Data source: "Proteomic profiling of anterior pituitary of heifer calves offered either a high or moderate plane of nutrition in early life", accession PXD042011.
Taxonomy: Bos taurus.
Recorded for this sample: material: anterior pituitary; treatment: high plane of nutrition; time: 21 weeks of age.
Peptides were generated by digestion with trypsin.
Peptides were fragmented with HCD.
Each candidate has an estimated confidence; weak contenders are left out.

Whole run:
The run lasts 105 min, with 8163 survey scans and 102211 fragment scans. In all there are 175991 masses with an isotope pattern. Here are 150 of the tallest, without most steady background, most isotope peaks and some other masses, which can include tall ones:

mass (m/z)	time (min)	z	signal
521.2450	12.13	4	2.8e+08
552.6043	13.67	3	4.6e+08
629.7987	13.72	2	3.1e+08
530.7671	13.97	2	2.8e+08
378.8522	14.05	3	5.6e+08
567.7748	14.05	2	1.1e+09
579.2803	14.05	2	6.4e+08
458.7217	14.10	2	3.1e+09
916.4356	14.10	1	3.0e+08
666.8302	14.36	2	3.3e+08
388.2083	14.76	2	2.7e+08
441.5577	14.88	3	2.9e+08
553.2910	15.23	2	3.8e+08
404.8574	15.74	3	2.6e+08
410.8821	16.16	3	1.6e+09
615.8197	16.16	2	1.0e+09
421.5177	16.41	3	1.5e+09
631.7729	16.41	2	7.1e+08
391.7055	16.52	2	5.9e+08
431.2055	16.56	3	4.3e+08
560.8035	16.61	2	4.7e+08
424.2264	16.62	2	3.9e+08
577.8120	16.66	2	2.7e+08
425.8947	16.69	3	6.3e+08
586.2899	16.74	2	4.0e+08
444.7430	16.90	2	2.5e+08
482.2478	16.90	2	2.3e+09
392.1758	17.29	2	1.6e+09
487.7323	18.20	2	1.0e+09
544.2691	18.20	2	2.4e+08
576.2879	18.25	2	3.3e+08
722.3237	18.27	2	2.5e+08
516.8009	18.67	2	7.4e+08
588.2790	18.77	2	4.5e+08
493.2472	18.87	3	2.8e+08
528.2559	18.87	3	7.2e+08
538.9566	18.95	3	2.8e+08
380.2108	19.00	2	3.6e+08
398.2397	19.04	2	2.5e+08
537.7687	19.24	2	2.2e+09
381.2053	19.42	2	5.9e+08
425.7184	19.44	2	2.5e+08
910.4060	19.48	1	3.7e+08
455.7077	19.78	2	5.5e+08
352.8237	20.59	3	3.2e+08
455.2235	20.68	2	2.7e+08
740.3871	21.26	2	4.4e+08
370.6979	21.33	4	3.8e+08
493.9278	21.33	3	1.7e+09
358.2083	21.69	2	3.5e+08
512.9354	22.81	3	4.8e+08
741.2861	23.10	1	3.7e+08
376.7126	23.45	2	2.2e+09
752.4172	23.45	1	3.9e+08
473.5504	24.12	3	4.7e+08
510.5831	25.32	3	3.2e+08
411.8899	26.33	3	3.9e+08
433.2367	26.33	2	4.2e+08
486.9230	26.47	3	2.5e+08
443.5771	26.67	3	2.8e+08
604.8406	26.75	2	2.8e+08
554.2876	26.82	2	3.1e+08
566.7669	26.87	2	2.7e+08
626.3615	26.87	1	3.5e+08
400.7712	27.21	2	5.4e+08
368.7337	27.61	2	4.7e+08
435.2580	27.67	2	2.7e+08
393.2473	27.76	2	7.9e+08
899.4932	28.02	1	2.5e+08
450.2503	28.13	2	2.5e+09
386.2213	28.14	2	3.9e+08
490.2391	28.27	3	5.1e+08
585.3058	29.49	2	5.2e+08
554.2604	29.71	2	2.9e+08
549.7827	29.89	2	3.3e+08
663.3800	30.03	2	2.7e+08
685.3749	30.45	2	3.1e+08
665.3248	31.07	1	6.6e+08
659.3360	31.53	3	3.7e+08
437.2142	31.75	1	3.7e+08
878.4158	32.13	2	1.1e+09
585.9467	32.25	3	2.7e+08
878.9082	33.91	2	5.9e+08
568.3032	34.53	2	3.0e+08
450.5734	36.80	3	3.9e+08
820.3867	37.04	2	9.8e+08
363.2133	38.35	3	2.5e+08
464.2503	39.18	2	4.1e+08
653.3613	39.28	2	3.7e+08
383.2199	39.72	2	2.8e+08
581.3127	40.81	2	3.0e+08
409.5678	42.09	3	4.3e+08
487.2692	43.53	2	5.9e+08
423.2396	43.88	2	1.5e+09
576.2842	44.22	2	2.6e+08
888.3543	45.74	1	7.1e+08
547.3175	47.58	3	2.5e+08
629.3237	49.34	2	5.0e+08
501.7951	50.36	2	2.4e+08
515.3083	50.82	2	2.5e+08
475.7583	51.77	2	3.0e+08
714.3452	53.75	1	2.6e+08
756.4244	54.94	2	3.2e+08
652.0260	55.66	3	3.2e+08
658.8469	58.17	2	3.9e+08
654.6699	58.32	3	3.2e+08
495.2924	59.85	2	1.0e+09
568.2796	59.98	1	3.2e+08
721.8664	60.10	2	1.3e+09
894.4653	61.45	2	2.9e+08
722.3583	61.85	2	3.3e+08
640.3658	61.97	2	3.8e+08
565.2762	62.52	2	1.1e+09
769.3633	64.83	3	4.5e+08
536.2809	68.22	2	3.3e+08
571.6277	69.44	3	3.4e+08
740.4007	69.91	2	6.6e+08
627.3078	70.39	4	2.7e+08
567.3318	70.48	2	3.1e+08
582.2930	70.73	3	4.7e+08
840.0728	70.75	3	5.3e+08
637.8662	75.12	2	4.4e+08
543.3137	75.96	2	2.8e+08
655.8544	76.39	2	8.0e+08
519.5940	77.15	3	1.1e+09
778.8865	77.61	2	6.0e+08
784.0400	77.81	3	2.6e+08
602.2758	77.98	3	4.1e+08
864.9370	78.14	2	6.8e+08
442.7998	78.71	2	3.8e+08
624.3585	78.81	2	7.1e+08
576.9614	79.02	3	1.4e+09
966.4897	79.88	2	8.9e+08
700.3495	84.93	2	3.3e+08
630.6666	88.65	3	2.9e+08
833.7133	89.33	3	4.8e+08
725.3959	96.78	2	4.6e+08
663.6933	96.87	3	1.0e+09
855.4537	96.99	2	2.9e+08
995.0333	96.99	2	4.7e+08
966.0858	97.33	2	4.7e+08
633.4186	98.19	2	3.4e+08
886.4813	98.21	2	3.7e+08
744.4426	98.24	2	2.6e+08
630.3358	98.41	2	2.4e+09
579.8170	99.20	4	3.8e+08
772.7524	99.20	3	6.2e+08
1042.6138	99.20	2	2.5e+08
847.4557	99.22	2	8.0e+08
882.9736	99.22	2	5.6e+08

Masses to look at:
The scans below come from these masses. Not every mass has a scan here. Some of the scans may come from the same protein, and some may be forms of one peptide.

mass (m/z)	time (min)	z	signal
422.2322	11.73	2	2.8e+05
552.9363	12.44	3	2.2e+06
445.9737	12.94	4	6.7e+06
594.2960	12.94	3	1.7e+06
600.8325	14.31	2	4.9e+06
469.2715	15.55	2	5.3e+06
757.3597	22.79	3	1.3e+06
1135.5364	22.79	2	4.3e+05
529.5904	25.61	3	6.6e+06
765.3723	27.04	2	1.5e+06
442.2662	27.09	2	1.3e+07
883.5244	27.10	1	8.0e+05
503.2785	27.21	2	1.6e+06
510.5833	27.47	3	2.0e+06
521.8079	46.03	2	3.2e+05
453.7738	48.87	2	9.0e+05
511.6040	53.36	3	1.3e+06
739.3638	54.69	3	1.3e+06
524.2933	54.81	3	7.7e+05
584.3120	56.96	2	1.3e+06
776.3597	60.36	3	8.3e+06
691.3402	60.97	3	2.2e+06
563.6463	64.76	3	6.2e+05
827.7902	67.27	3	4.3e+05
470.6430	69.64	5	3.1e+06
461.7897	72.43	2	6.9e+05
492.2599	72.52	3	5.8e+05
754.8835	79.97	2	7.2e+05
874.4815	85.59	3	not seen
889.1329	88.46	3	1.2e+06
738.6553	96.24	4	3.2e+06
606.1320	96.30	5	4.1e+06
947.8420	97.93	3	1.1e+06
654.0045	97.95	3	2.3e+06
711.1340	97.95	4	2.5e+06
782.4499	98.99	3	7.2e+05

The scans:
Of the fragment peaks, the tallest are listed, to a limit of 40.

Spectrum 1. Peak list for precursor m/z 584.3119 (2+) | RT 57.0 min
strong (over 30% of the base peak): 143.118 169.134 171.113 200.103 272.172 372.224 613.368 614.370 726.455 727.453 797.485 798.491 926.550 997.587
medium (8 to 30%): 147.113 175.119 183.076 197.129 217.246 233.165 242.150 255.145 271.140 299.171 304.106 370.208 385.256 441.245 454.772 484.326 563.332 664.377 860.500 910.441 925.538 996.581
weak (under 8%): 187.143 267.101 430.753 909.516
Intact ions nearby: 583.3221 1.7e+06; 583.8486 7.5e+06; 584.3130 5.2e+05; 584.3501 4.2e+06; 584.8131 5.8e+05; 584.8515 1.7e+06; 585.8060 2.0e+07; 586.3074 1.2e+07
Peak labels: 175.12 -> y1, 563.33 -> y5, 664.38 -> y6, 860.50 -> y8, 430.75 -> y8^2
Shortlist:
1) GSYPVTGLAFR (90%)
From: Vacuolar protein sorting-associated protein 11 homolog (VPS11, Q24K07)
Probable second peptide in the scan: AVAQALEVIPR/2 at m/z 583.85, with 171.11 -> b2, 242.15 -> b3, 272.17 -> y2, 370.21 -> b4, 385.26 -> y3, 441.25 -> b5, 484.33 -> y4, 613.37 -> y5, 726.46 -> y6, 797.49 -> y7, 996.58 -> y9

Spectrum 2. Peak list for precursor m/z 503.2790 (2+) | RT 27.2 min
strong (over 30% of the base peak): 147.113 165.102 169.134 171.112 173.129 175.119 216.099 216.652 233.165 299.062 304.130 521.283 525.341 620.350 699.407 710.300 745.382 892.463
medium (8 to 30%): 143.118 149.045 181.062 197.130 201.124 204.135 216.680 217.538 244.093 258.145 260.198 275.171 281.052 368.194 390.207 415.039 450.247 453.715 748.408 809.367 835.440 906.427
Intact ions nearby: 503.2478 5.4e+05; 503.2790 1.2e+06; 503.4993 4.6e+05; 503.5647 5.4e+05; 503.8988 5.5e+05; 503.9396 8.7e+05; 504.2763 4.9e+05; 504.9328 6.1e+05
Peak labels: 175.12 -> y1, 450.25 -> y3, 521.28 -> y4, 620.35 -> y5, 748.41 -> y6, 835.44 -> y7, 892.46 -> y8, 171.11 -> b2, 258.15 -> b3, 368.19 -> b4-18, 143.12 -> a2
Shortlist:
1) LGSQVAQFR (99%)
From: Pitrilysin metalloproteinase 1 (PITRM1, F1MFA3)

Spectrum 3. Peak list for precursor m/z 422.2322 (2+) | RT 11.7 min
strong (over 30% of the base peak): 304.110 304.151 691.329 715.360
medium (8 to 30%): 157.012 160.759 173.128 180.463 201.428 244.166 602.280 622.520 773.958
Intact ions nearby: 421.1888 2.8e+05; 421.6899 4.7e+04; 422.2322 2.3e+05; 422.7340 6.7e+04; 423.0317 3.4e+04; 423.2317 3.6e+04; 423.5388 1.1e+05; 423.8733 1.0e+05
Peak labels: 244.17 -> y2, 602.28 -> y5, 715.36 -> y6
Shortlist:
1) KLEDNPK (98%)
From: Elongation factor 1-alpha 2 (EEF1A2, Q32PH8)

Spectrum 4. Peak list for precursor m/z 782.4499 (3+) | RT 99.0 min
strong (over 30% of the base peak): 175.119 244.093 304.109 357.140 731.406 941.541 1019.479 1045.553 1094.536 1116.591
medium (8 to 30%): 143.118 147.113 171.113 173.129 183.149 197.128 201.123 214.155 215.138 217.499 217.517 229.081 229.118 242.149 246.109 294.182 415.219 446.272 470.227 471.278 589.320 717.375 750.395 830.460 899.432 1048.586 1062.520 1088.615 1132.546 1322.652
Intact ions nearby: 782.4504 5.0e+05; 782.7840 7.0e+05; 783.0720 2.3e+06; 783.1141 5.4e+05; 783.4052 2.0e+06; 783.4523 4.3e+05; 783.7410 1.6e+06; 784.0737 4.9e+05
Peak labels: 175.12 -> y1, 446.27 -> y4, 731.41 -> y7, 941.54 -> y9, 471.28 -> y9^2, 1088.62 -> y10, 171.11 -> b2, 143.12 -> a2, 242.15 -> internal-GAL
Shortlist:
1) GLPSQLLVHGALAFPLGLDASLR (90%)
From: TRPM8 channel-associated factor 2 (TCAF2, A6QLU7)

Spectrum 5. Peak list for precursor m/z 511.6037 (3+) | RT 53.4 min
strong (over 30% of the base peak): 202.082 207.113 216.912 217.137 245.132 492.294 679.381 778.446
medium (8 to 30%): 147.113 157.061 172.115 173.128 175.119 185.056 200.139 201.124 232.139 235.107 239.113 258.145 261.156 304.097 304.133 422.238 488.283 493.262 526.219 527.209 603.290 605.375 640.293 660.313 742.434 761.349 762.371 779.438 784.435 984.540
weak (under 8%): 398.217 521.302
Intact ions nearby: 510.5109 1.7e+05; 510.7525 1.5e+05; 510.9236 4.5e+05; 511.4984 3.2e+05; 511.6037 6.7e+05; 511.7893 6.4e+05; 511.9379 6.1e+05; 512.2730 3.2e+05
Peak labels: 175.12 -> y1, 232.14 -> y2, 492.29 -> y4, 605.38 -> y5, 742.43 -> y6, 984.54 -> y9, 235.11 -> b2, 304.13 -> b3-18, 207.11 -> a2, 398.22 -> internal-HIF
Shortlist:
1) AYSNLGNAHIFLGR (99%)
From: G-protein-signaling modulator 1 (GPSM1, A0A3Q1MKT3)

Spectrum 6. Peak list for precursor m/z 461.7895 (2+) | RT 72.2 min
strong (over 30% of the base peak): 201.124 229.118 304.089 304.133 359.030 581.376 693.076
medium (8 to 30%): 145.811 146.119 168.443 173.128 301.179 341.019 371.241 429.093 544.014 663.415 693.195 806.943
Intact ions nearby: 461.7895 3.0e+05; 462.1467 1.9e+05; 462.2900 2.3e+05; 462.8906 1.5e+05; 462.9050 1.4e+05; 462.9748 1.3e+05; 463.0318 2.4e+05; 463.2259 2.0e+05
Peak labels: 371.24 -> y3, 581.38 -> y5, 229.12 -> b2, 201.12 -> a2
Shortlist:
1) DLLPLPVR (90%)
From: G-protein-signaling modulator 1 (GPSM1, A0A3Q1MKT3)

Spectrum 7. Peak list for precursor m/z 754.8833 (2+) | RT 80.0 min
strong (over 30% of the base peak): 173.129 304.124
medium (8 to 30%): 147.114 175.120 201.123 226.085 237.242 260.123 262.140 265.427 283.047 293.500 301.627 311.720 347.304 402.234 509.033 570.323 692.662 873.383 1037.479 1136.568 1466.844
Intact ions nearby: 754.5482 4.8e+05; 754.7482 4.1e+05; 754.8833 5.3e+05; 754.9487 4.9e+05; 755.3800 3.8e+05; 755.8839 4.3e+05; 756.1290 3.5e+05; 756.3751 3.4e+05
Peak labels: 147.11 -> y1, 262.14 -> y2, 1037.48 -> y8, 1136.57 -> y9, 260.12 -> b3
Shortlist:
1) TGTLVEEAFWIDK (85%)
From: Apoptotic chromatin condensation inducer 1 (ACIN1, A0ABI0NNR2)

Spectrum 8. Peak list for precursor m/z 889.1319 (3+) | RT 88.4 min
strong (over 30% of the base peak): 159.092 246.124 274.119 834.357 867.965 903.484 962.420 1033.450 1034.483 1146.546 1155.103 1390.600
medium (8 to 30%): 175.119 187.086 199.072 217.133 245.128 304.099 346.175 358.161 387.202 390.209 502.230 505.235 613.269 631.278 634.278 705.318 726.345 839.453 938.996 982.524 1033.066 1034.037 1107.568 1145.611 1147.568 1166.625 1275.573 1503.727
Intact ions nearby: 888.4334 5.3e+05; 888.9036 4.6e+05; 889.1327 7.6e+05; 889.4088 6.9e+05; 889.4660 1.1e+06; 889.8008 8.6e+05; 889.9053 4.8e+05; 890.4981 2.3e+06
Peak labels: 175.12 -> y1, 839.45 -> y17^2, 867.97 -> y18^2, 903.48 -> y19^2, 939.00 -> y20^2, 982.52 -> y21^2, 1155.10 -> y24^2, 346.18 -> internal-PFT, 159.09 -> imm(W)
Shortlist:
1) GLWPFTSAAGGGGPEAAVAEQALVRPR (90%)
From: Tumor suppressor 2, mitochondrial calcium regulator (TUSC2, A0AAF6YGN5)
Probable second peptide in the scan: SWLDELAQEAEDGSAR/2 at m/z 888.91, with 274.12 -> b2, 387.20 -> b3, 390.21 -> y4, 502.23 -> b4, 505.24 -> y5, 634.28 -> y6, 705.32 -> y7, 834.36 -> y8, 962.42 -> y9, 1033.45 -> y10, 1275.57 -> y12, 1390.60 -> y13

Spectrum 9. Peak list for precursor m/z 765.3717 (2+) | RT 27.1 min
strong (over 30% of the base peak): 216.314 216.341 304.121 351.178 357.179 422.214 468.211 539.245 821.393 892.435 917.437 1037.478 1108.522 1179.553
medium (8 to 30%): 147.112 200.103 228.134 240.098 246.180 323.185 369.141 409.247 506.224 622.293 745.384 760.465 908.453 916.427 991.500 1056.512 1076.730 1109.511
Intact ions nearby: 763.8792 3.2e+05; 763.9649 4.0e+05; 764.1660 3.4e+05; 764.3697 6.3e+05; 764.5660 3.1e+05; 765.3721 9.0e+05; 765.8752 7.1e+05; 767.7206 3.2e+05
Peak labels: 745.38 -> y7, 908.45 -> y8, 1037.48 -> y9, 1108.52 -> y10, 1179.55 -> y11, 351.18 -> b4, 422.21 -> b5, 622.29 -> b7
Shortlist:
1) VGGHAAEYGAEALER (90%)
From: Hemoglobin subunit alpha (HBA, P01966) (or a close relative)

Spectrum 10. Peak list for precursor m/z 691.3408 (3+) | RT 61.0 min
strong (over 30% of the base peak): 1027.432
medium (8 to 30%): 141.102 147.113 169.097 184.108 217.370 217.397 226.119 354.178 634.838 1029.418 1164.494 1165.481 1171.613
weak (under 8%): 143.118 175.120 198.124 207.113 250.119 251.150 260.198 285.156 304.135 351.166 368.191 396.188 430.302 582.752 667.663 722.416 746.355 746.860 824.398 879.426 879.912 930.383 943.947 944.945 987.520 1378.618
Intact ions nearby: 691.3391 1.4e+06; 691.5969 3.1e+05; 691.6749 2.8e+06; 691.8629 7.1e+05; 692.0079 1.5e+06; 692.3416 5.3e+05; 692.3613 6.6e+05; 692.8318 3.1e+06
Peak labels: 147.11 -> y1, 1164.49 -> y10, 582.75 -> y10^2, 879.91 -> y16^2, 943.95 -> y17^2, 169.10 -> b2-17, 198.12 -> b4-18^2
Shortlist:
1) KGQVPAEVVPDPMDM(+15.99)SLDK (30%)
2) KGQVPAEVVPDPM(+15.99)DMSLDK (30%)
From: CAP-Gly domain containing linker protein 3 (CLIP3, E1BAL0), if the peptide is right

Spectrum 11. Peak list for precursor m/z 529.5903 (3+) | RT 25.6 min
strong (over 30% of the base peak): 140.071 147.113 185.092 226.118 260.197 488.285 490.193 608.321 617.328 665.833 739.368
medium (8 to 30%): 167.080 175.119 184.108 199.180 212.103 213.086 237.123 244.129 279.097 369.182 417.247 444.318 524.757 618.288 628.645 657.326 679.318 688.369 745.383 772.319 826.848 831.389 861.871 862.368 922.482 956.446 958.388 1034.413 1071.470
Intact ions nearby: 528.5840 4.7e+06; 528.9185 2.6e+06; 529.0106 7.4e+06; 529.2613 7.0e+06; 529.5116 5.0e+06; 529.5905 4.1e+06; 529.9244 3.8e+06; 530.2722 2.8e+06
Peak labels: 175.12 -> y1, 417.25 -> y3, 488.29 -> y4, 617.33 -> y5, 688.37 -> y6, 745.38 -> y7, 679.32 -> b7
Shortlist:
1) (+57.02)-VGGHAAEYGAEALER (40%)
2) VGGH(+57.02)AAEYGAEALER (20%)
From: Hemoglobin subunit alpha (HBA, P01966) (or a close relative), if the peptide is right

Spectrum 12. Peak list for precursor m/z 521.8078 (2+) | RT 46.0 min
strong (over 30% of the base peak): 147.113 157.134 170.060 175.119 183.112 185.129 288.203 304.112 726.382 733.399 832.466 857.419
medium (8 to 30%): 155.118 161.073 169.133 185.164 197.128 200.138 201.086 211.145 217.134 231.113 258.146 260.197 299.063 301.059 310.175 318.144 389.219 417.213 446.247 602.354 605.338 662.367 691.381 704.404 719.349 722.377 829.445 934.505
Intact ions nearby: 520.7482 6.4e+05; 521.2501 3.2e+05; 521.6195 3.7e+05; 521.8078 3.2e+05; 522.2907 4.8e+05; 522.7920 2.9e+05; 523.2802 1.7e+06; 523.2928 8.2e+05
Peak labels: 175.12 -> y1, 605.34 -> y5, 662.37 -> y6, 733.40 -> y7, 832.47 -> y8, 211.15 -> b2
Shortlist:
1) IPVAGMVVTR (99%)
From: Rac/Cdc42 guanine nucleotide exchange factor 6 (ARHGEF6, E1BIM5)

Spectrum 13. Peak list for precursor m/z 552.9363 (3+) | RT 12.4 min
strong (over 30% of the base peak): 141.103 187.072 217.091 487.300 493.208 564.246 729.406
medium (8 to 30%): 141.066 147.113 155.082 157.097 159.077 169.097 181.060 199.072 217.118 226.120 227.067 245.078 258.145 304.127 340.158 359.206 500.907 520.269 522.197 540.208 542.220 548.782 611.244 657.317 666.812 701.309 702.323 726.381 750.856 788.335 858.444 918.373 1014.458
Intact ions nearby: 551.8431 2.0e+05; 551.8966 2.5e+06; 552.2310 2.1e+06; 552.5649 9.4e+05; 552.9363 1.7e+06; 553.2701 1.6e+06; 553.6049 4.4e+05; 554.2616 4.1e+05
Peak labels: 147.11 -> y1, 487.30 -> y4, 729.41 -> y7, 858.44 -> y8, 666.81 -> y13^2, 750.86 -> y15^2, 500.91 -> y15^3, 157.10 -> b2, 226.12 -> internal-PAG, 542.22 -> internal-PAGNSD
Shortlist:
1) GVPAGNSDTEGGQPSRK (90%)
From: Apoptotic chromatin condensation inducer 1 (ACIN1, A0ABI0NNR2)

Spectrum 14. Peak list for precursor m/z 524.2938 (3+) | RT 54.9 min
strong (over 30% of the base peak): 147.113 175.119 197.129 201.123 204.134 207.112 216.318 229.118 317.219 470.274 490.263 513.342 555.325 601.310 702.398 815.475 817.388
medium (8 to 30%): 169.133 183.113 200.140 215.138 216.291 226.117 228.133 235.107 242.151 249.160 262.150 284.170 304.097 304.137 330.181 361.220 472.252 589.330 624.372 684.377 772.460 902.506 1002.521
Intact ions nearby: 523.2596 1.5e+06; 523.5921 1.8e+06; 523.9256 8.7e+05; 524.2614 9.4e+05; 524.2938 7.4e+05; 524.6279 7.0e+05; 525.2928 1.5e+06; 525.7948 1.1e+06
Peak labels: 147.11 -> y1, 204.13 -> y2, 317.22 -> y3, 513.34 -> y5, 470.27 -> b4, 601.31 -> b5, 817.39 -> b7, 684.38 -> b12^2, 624.37 -> y6-17
Shortlist:
1) RIAEMTDLQPVLGK (99%)
From: Pitrilysin metalloproteinase 1 (PITRM1, F1MFA3)

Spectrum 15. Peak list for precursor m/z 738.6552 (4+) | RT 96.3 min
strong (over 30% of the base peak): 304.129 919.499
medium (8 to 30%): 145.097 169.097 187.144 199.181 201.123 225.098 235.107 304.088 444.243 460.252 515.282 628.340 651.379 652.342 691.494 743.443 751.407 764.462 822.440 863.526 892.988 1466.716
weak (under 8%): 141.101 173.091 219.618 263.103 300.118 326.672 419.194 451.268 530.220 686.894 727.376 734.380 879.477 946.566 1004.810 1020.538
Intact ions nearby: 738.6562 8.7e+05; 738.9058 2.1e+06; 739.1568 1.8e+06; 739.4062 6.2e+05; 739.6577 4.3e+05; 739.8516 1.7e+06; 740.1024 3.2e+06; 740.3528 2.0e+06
Peak labels: 444.24 -> y4, 515.28 -> y5, 652.34 -> y6, 326.67 -> y6^2, 751.41 -> y7, 822.44 -> y8, 919.50 -> y9, 460.25 -> y9^2, 1020.54 -> y10, 1466.72 -> y14, 451.27 -> b4, 651.38 -> b6, 764.46 -> b7, 863.53 -> b8, 686.89 -> b13^2, 743.44 -> b14^2, 892.99 -> b17^2, 734.38 -> y7-17, 946.57 -> b9-18, 199.18 -> a2, 141.10 -> internal-PA-28, 169.10 -> internal-PA, 201.12 -> internal-LS, 225.10 -> internal-SH, 235.11 -> internal-DF-28, 263.10 -> internal-DF, 300.12 -> internal-PSD
Shortlist:
1) LLSHSLLVTLASHLPSDFTPAVHASLD(-18.01)K (50%)
2) LLSHSLLVTLASHLPSDFTPAVHAS(-18.01)LDK (35%)
From: Hemoglobin subunit alpha (HBA, P01966) (or a close relative)

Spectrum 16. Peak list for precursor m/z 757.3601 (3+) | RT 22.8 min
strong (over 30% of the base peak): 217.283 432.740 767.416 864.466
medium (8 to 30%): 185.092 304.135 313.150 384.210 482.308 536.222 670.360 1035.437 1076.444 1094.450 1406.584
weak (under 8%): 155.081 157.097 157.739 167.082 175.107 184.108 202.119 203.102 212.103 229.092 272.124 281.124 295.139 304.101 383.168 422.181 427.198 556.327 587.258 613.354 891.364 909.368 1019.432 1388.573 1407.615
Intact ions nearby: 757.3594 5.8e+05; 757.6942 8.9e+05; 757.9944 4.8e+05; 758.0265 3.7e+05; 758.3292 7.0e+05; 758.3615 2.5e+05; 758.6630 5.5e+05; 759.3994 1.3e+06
Peak labels: 556.33 -> y6, 613.35 -> y7, 670.36 -> y8, 767.42 -> y9, 384.21 -> y9^2, 864.47 -> y10, 432.74 -> y10^2, 229.09 -> b4, 383.17 -> b6, 909.37 -> b14, 1094.45 -> b17, 1406.58 -> b20, 422.18 -> b7-18, 536.22 -> b9-18, 891.36 -> b14-18, 1019.43 -> b16-18, 1076.44 -> b17-18, 1388.57 -> b20-18, 155.08 -> internal-GP, 157.10 -> internal-PS-28, 167.08 -> internal-PS-18, 185.09 -> internal-PS, 212.10 -> internal-GGP, 295.14 -> internal-PSQ-18, 313.15 -> internal-PSQ
Shortlist:
1) GGGGPGGGGPGGGSAGGPSQPPGGGGPGIR (90%)
From: Far upstream element-binding protein 2 (KHSRP, A0A3Q1NE05)

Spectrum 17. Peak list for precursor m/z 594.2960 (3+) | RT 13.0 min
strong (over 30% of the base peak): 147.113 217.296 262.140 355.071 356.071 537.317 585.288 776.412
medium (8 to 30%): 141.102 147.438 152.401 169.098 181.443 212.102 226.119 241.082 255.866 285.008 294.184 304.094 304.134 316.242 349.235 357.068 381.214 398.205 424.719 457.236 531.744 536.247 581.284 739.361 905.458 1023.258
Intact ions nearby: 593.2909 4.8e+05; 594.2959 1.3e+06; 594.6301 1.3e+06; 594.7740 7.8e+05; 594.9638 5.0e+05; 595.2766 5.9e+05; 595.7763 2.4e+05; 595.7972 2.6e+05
Peak labels: 147.11 -> y1, 262.14 -> y2, 776.41 -> y8, 905.46 -> y9, 457.24 -> b3, 585.29 -> b4, 739.36 -> b6, 531.74 -> b9^2, 581.28 -> b10^2
Shortlist:
1) RYHQPGHEGVTSAVDK (99%)
From: CD151 antigen (CD151, Q3ZBH3)

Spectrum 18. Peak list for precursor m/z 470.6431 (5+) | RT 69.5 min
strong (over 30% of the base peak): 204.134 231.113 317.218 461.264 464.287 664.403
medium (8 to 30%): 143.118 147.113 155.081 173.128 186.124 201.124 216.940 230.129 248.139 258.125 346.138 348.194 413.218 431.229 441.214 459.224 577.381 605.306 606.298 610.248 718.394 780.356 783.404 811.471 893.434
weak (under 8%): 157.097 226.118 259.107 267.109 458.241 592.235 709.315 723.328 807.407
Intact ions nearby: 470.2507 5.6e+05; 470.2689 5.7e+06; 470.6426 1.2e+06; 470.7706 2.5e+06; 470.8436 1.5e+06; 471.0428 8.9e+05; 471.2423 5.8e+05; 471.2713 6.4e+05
Peak labels: none made
Shortlist: not identified

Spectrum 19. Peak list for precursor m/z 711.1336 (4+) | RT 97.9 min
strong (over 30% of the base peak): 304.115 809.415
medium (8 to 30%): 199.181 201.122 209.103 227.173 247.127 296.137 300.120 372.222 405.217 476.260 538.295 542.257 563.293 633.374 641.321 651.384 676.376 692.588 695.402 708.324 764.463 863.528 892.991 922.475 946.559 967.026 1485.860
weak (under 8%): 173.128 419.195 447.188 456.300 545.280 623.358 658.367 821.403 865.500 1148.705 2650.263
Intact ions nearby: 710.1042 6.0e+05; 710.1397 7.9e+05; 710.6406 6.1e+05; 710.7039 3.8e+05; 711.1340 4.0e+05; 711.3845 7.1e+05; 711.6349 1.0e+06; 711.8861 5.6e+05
Peak labels: 247.13 -> y2, 542.26 -> y5, 641.32 -> y6, 809.42 -> y8, 405.22 -> y8^2, 227.17 -> b2, 538.30 -> b5, 651.38 -> b6, 764.46 -> b7, 863.53 -> b8, 1148.71 -> b11, 1485.86 -> b14, 892.99 -> b17^2, 633.37 -> b6-18, 946.56 -> b9-18, 199.18 -> a2, 173.13 -> internal-LS-28, 201.12 -> internal-LS, 209.10 -> internal-HA, 447.19 -> internal-PSDF, 476.26 -> internal-PAVHA, 563.29 -> internal-PAVHAS
Shortlist:
1) LLSHSLLVTLASHLPSDFTPAVHASLD (90%)
From: Hemoglobin subunit alpha (HBA, P01966) (or a close relative)

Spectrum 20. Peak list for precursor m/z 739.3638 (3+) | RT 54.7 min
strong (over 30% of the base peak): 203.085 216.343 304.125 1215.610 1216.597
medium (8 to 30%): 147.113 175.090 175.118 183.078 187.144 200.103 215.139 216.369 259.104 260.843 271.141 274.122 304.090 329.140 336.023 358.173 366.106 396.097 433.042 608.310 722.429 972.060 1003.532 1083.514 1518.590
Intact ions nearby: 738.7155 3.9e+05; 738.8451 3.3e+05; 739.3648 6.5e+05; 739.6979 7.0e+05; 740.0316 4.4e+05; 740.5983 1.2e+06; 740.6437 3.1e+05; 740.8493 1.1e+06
Peak labels: 175.12 -> y1, 1003.53 -> y9, 1215.61 -> y11, 608.31 -> y11^2, 203.09 -> b2, 274.12 -> b3, 175.09 -> a2, 259.10 -> internal-SNG, 271.14 -> internal-AAQ, 358.17 -> internal-SNGV
Shortlist:
1) MAAQELSNGVPDSGHLYASIR (90%)
From: Pitrilysin metalloproteinase 1 (PITRM1, F1MFA3)

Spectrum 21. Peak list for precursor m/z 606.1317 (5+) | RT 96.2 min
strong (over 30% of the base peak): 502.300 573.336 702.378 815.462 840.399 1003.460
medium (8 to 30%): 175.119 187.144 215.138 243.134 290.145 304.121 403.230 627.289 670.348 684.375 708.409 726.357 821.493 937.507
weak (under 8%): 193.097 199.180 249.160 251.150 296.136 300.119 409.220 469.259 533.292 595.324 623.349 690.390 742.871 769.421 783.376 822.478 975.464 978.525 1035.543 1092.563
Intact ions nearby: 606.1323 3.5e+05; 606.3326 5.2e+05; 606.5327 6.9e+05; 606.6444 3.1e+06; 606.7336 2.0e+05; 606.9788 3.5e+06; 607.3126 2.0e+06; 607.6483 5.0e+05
Peak labels: 533.29 -> y5, 670.35 -> y6, 769.42 -> y7, 937.51 -> y9, 469.26 -> y9^2, 742.87 -> y14^2, 595.32 -> b5, 708.41 -> b6, 821.49 -> b7, 690.39 -> b6-18, 502.30 -> b9-18^2, 296.14 -> internal-ASH, 300.12 -> internal-PSD, 409.22 -> internal-LASH
Shortlist:
1) (+57.02)-LLSHSLLVTLASHLPSDFTPAVHASLDK (25%)
2) LLSH(+57.02)SLLVTLASHLPSDFTPAVHASLDK (15%)
From: Hemoglobin subunit alpha (HBA, P01966) (or a close relative), if the peptide is right

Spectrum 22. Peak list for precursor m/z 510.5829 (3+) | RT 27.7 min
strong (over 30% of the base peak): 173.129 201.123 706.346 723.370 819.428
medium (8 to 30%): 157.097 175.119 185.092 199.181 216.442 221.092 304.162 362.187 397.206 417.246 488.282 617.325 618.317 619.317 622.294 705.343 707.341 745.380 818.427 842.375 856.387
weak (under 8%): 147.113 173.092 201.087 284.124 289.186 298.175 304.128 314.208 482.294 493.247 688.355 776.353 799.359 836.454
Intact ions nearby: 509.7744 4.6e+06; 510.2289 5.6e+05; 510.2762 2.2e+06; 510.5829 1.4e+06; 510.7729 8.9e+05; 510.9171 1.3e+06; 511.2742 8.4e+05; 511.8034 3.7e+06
Peak labels: 175.12 -> y1, 304.16 -> y2, 417.25 -> y3, 488.28 -> y4, 617.33 -> y5, 688.36 -> y6, 745.38 -> y7, 157.10 -> b2, 493.25 -> b6, 622.29 -> b7, 842.38 -> b9
Shortlist:
1) VGGHAAEYGAEALER (99%)
From: Hemoglobin subunit alpha (HBA, P01966) (or a close relative)

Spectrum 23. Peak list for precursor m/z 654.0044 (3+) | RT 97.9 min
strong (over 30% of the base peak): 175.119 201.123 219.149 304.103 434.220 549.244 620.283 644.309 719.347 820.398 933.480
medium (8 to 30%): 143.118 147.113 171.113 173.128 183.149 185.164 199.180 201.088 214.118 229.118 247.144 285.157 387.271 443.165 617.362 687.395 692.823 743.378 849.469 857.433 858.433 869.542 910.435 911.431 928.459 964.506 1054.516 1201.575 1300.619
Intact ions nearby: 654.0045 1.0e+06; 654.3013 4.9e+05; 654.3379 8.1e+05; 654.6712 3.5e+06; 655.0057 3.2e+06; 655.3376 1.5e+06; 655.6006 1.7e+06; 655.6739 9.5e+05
Peak labels: 175.12 -> y1, 434.22 -> y3, 549.24 -> y4, 620.28 -> y5, 719.35 -> y6, 820.40 -> y7, 933.48 -> y8, 644.31 -> b6, 743.38 -> b7, 928.46 -> b9, 443.17 -> b4-17, 911.43 -> b9-17, 143.12 -> internal-AV-28, 171.11 -> internal-AV, 173.13 -> internal-TV-28, 201.09 -> internal-AE, 201.12 -> internal-TV, 214.12 -> internal-VN, 285.16 -> internal-AVN
Shortlist:
1) QMAEIAVNAVLTVADMQR (99%)
From: T-complex protein 1 subunit epsilon (CCT5, F1MWD3)

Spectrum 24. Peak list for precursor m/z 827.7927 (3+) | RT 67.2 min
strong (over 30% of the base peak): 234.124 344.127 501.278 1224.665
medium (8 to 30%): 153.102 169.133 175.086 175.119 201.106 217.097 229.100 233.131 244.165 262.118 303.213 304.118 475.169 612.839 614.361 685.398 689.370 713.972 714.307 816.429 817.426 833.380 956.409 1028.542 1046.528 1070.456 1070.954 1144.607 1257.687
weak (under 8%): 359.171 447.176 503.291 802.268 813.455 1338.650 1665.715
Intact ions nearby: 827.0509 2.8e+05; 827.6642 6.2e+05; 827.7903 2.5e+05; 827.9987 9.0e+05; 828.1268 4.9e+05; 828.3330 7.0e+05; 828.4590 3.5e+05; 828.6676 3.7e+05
Peak labels: 175.12 -> y1, 501.28 -> y4, 614.36 -> y5, 685.40 -> y6, 813.46 -> y7, 1028.54 -> y9, 1224.67 -> y11, 612.84 -> y11^2, 816.43 -> b8, 1144.61 -> b11, 1257.69 -> b12
Shortlist:
1) PGHVSPLQLTNIPVSQQALPTQR (90%)
From: Regulatory factor X1 (RFX1, E1BP11)

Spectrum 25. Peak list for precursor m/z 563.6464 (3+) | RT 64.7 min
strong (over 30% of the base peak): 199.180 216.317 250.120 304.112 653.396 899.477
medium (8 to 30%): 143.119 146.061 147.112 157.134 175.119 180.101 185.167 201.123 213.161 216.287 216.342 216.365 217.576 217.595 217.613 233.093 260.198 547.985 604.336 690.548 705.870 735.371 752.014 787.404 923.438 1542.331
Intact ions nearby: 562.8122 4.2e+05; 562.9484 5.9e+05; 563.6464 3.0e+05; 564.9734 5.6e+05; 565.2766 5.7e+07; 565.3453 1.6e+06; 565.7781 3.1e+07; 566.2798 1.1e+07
Peak labels: 147.11 -> y1, 604.34 -> y6, 735.37 -> y7, 923.44 -> y9, 653.40 -> b6, 201.12 -> y2-17
Shortlist:
1) NKLPSLITSMETVGAK (90%)
From: Exocyst complex component 7 (EXOC7, A0A3Q1MNT5)

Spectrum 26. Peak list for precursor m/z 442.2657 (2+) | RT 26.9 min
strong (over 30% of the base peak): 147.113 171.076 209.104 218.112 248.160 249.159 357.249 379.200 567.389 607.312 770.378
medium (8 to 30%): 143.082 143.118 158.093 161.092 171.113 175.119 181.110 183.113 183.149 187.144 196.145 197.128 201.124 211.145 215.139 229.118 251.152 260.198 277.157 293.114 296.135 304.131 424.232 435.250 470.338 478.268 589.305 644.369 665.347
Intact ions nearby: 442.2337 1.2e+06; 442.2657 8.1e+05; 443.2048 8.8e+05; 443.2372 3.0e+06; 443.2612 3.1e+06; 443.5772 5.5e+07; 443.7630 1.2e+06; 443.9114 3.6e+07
Peak labels: 147.11 -> y1, 260.20 -> y2, 357.25 -> y3, 470.34 -> y4, 567.39 -> y5, 171.08 -> b2-18, 607.31 -> b6-17, 161.09 -> a2
Shortlist:
1) STQPLPLK (98%)
From: Apoptotic chromatin condensation inducer 1 (ACIN1, A0ABI0NNR2)

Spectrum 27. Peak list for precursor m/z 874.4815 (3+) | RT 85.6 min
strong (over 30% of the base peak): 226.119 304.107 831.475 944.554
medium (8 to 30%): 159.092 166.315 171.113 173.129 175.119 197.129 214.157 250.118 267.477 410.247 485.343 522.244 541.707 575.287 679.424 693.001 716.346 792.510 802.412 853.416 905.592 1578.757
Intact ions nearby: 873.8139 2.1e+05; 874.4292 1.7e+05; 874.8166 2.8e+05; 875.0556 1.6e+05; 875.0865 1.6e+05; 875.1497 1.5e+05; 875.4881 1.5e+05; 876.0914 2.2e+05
Peak labels: 485.34 -> y4, 831.48 -> y8, 944.55 -> y9, 679.42 -> b6, 792.51 -> b7, 905.59 -> b8
Shortlist:
1) RPNVVLLLADDQDEVLGGMTPLKK (90%)
From: N-acetylglucosamine-6-sulfatase (GNS, Q1LZH9)

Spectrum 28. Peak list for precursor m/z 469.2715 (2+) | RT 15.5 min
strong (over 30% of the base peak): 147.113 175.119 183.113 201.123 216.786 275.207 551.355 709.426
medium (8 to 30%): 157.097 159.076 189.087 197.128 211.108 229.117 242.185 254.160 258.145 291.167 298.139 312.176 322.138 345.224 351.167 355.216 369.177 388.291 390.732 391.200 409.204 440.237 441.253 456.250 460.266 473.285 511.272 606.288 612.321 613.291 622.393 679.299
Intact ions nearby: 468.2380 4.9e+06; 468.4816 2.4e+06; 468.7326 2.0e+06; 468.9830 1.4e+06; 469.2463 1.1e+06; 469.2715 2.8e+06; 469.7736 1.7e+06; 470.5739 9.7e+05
Peak labels: 147.11 -> y1, 275.21 -> y2, 388.29 -> y3, 551.36 -> y4, 622.39 -> y5, 709.43 -> y6, 355.22 -> y6^2, 229.12 -> b2, 211.11 -> b2-18, 298.14 -> b3-18, 369.18 -> b4-18, 201.12 -> a2, 460.27 -> precursor-18^2, 159.08 -> internal-SA, 242.19 -> internal-IK, 258.15 -> internal-VSA, 322.14 -> internal-SAY
Shortlist:
1) EVSAYIKK (99%)
From: Elongation factor 1-alpha 2 (EEF1A2, Q32PH8)

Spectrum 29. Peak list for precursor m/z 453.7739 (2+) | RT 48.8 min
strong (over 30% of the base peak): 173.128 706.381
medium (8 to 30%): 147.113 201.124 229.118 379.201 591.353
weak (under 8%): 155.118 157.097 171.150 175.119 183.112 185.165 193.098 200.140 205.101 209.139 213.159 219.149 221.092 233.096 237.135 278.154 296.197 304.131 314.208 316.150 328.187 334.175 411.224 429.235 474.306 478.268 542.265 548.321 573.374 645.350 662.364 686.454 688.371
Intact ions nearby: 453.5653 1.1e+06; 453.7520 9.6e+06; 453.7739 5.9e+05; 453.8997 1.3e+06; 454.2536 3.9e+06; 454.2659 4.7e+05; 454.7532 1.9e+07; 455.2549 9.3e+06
Peak labels: 175.12 -> y1, 474.31 -> y4, 573.37 -> y5, 686.45 -> y6, 221.09 -> b2, 334.18 -> b3, 193.10 -> a2
Shortlist:
1) GYLVIVSR (90%)
From: Vacuolar protein sorting-associated protein 11 homolog (VPS11, Q24K07)

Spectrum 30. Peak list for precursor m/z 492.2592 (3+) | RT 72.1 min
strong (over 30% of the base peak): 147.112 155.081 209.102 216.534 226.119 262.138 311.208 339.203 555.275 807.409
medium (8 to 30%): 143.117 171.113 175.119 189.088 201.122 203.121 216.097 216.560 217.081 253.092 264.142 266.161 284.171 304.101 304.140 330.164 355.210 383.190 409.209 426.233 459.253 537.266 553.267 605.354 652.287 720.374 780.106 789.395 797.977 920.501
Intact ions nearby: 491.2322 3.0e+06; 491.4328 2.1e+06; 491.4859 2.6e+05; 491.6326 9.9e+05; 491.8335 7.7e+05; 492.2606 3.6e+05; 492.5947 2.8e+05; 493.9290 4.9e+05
Peak labels: 147.11 -> y1, 284.17 -> y2, 355.21 -> y3, 605.35 -> y5, 720.37 -> y6, 807.41 -> y7, 920.50 -> y8, 155.08 -> b2, 226.12 -> b3, 339.20 -> b4, 426.23 -> b5, 555.28 -> b6, 266.16 -> y2-18, 789.40 -> y7-18, 537.27 -> b6-18, 311.21 -> a4, 189.09 -> internal-SE-28, 201.12 -> internal-LS, 209.10 -> internal-HA, 217.08 -> internal-SE, 330.16 -> internal-LSE
Shortlist:
1) PGALSELSDLHAHK (99%)
From: Hemoglobin subunit alpha (HBA, P01966) (or a close relative)

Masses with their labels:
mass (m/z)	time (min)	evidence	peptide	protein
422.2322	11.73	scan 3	KLEDNPK	EEF1A2
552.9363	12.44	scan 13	GVPAGNSDTEGGQPSRK	ACIN1
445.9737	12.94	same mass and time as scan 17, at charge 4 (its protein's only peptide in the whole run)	RYHQPGHEGVTSAVDK	CD151 (rests on one peptide)
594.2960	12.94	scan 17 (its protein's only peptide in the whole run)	RYHQPGHEGVTSAVDK	CD151 (rests on one peptide)
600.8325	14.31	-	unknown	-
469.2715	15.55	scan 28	EVSAYIKK	EEF1A2
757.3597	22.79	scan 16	GGGGPGGGGPGGGSAGGPSQPPGGGGPGIR	KHSRP
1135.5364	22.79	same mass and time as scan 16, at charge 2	GGGGPGGGGPGGGSAGGPSQPPGGGGPGIR	KHSRP
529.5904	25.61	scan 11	(+57.02)-VGGHAAEYGAEALER (only a guess)	HBA (or a close relative), if the peptide is right
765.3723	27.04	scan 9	VGGHAAEYGAEALER	HBA (or a close relative)
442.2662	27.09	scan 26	STQPLPLK	ACIN1
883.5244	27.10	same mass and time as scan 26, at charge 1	STQPLPLK	ACIN1
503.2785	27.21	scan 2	LGSQVAQFR	PITRM1
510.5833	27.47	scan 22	VGGHAAEYGAEALER	HBA (or a close relative)
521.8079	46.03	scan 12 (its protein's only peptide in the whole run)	IPVAGMVVTR	ARHGEF6 (rests on one peptide)
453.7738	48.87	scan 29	GYLVIVSR	VPS11
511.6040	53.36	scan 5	AYSNLGNAHIFLGR	GPSM1
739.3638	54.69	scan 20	MAAQELSNGVPDSGHLYASIR	PITRM1
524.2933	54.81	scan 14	RIAEMTDLQPVLGK	PITRM1
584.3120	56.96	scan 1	GSYPVTGLAFR	VPS11
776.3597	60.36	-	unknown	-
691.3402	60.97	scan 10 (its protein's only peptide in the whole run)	KGQVPAEVVPDPMDM(+15.99)SLDK (only a guess)	CLIP3, if the peptide is right (rests on one peptide)
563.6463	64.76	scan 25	NKLPSLITSMETVGAK	EXOC7
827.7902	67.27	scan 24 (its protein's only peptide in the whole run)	PGHVSPLQLTNIPVSQQALPTQR	RFX1 (rests on one peptide)
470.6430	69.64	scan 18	unknown	-
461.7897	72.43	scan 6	DLLPLPVR	GPSM1
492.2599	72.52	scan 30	PGALSELSDLHAHK	HBA (or a close relative)
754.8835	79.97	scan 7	TGTLVEEAFWIDK	ACIN1
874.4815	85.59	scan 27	RPNVVLLLADDQDEVLGGMTPLKK	GNS
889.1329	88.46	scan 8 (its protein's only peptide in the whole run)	GLWPFTSAAGGGGPEAAVAEQALVRPR	TUSC2 (rests on one peptide)
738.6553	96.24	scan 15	LLSHSLLVTLASHLPSDFTPAVHASLD(-18.01)K (site uncertain)	HBA (or a close relative)
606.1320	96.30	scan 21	(+57.02)-LLSHSLLVTLASHLPSDFTPAVHASLDK (only a guess)	HBA (or a close relative), if the peptide is right
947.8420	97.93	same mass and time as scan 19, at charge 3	LLSHSLLVTLASHLPSDFTPAVHASLD	HBA (or a close relative)
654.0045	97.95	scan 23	QMAEIAVNAVLTVADMQR	CCT5
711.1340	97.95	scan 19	LLSHSLLVTLASHLPSDFTPAVHASLD	HBA (or a close relative)
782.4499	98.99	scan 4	GLPSQLLVHGALAFPLGLDASLR	TCAF2

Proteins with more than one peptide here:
- Scans 1 and 29: 2 peptides of Vacuolar protein sorting-associated protein 11 homolog (VPS11, Q24K07). These scans cover residues 185-195 and 281-288 of its 941 residues.
- Scans 2, 14 and 20: 3 peptides of Pitrilysin metalloproteinase 1 (PITRM1, F1MFA3). These scans cover residues 465-473, 703-723 and 749-762 of its 1031 residues.
- Scans 3 and 28: 2 peptides of Elongation factor 1-alpha 2 (EEF1A2, Q32PH8). These scans cover residues 173-180 and 386-392 of its 463 residues.
- Scans 5 and 6: 2 peptides of G-protein-signaling modulator 1 (GPSM1, A0A3Q1MKT3). These scans cover residues 280-293 and 473-480 of its 705 residues.
- Scans 7, 13 and 26: 3 peptides of Apoptotic chromatin condensation inducer 1 (ACIN1, A0ABI0NNR2). These scans cover residues 524-531, 825-841 and 1028-1040 of its 1334 residues.
- Scans 9, 15, 19, 22 and 30: 4 peptides of Hemoglobin subunit alpha (HBA, P01966). These scans cover residues 18-32, 78-91 and 101-128 of its 142 residues. Scans 11 and 21 may belong here too.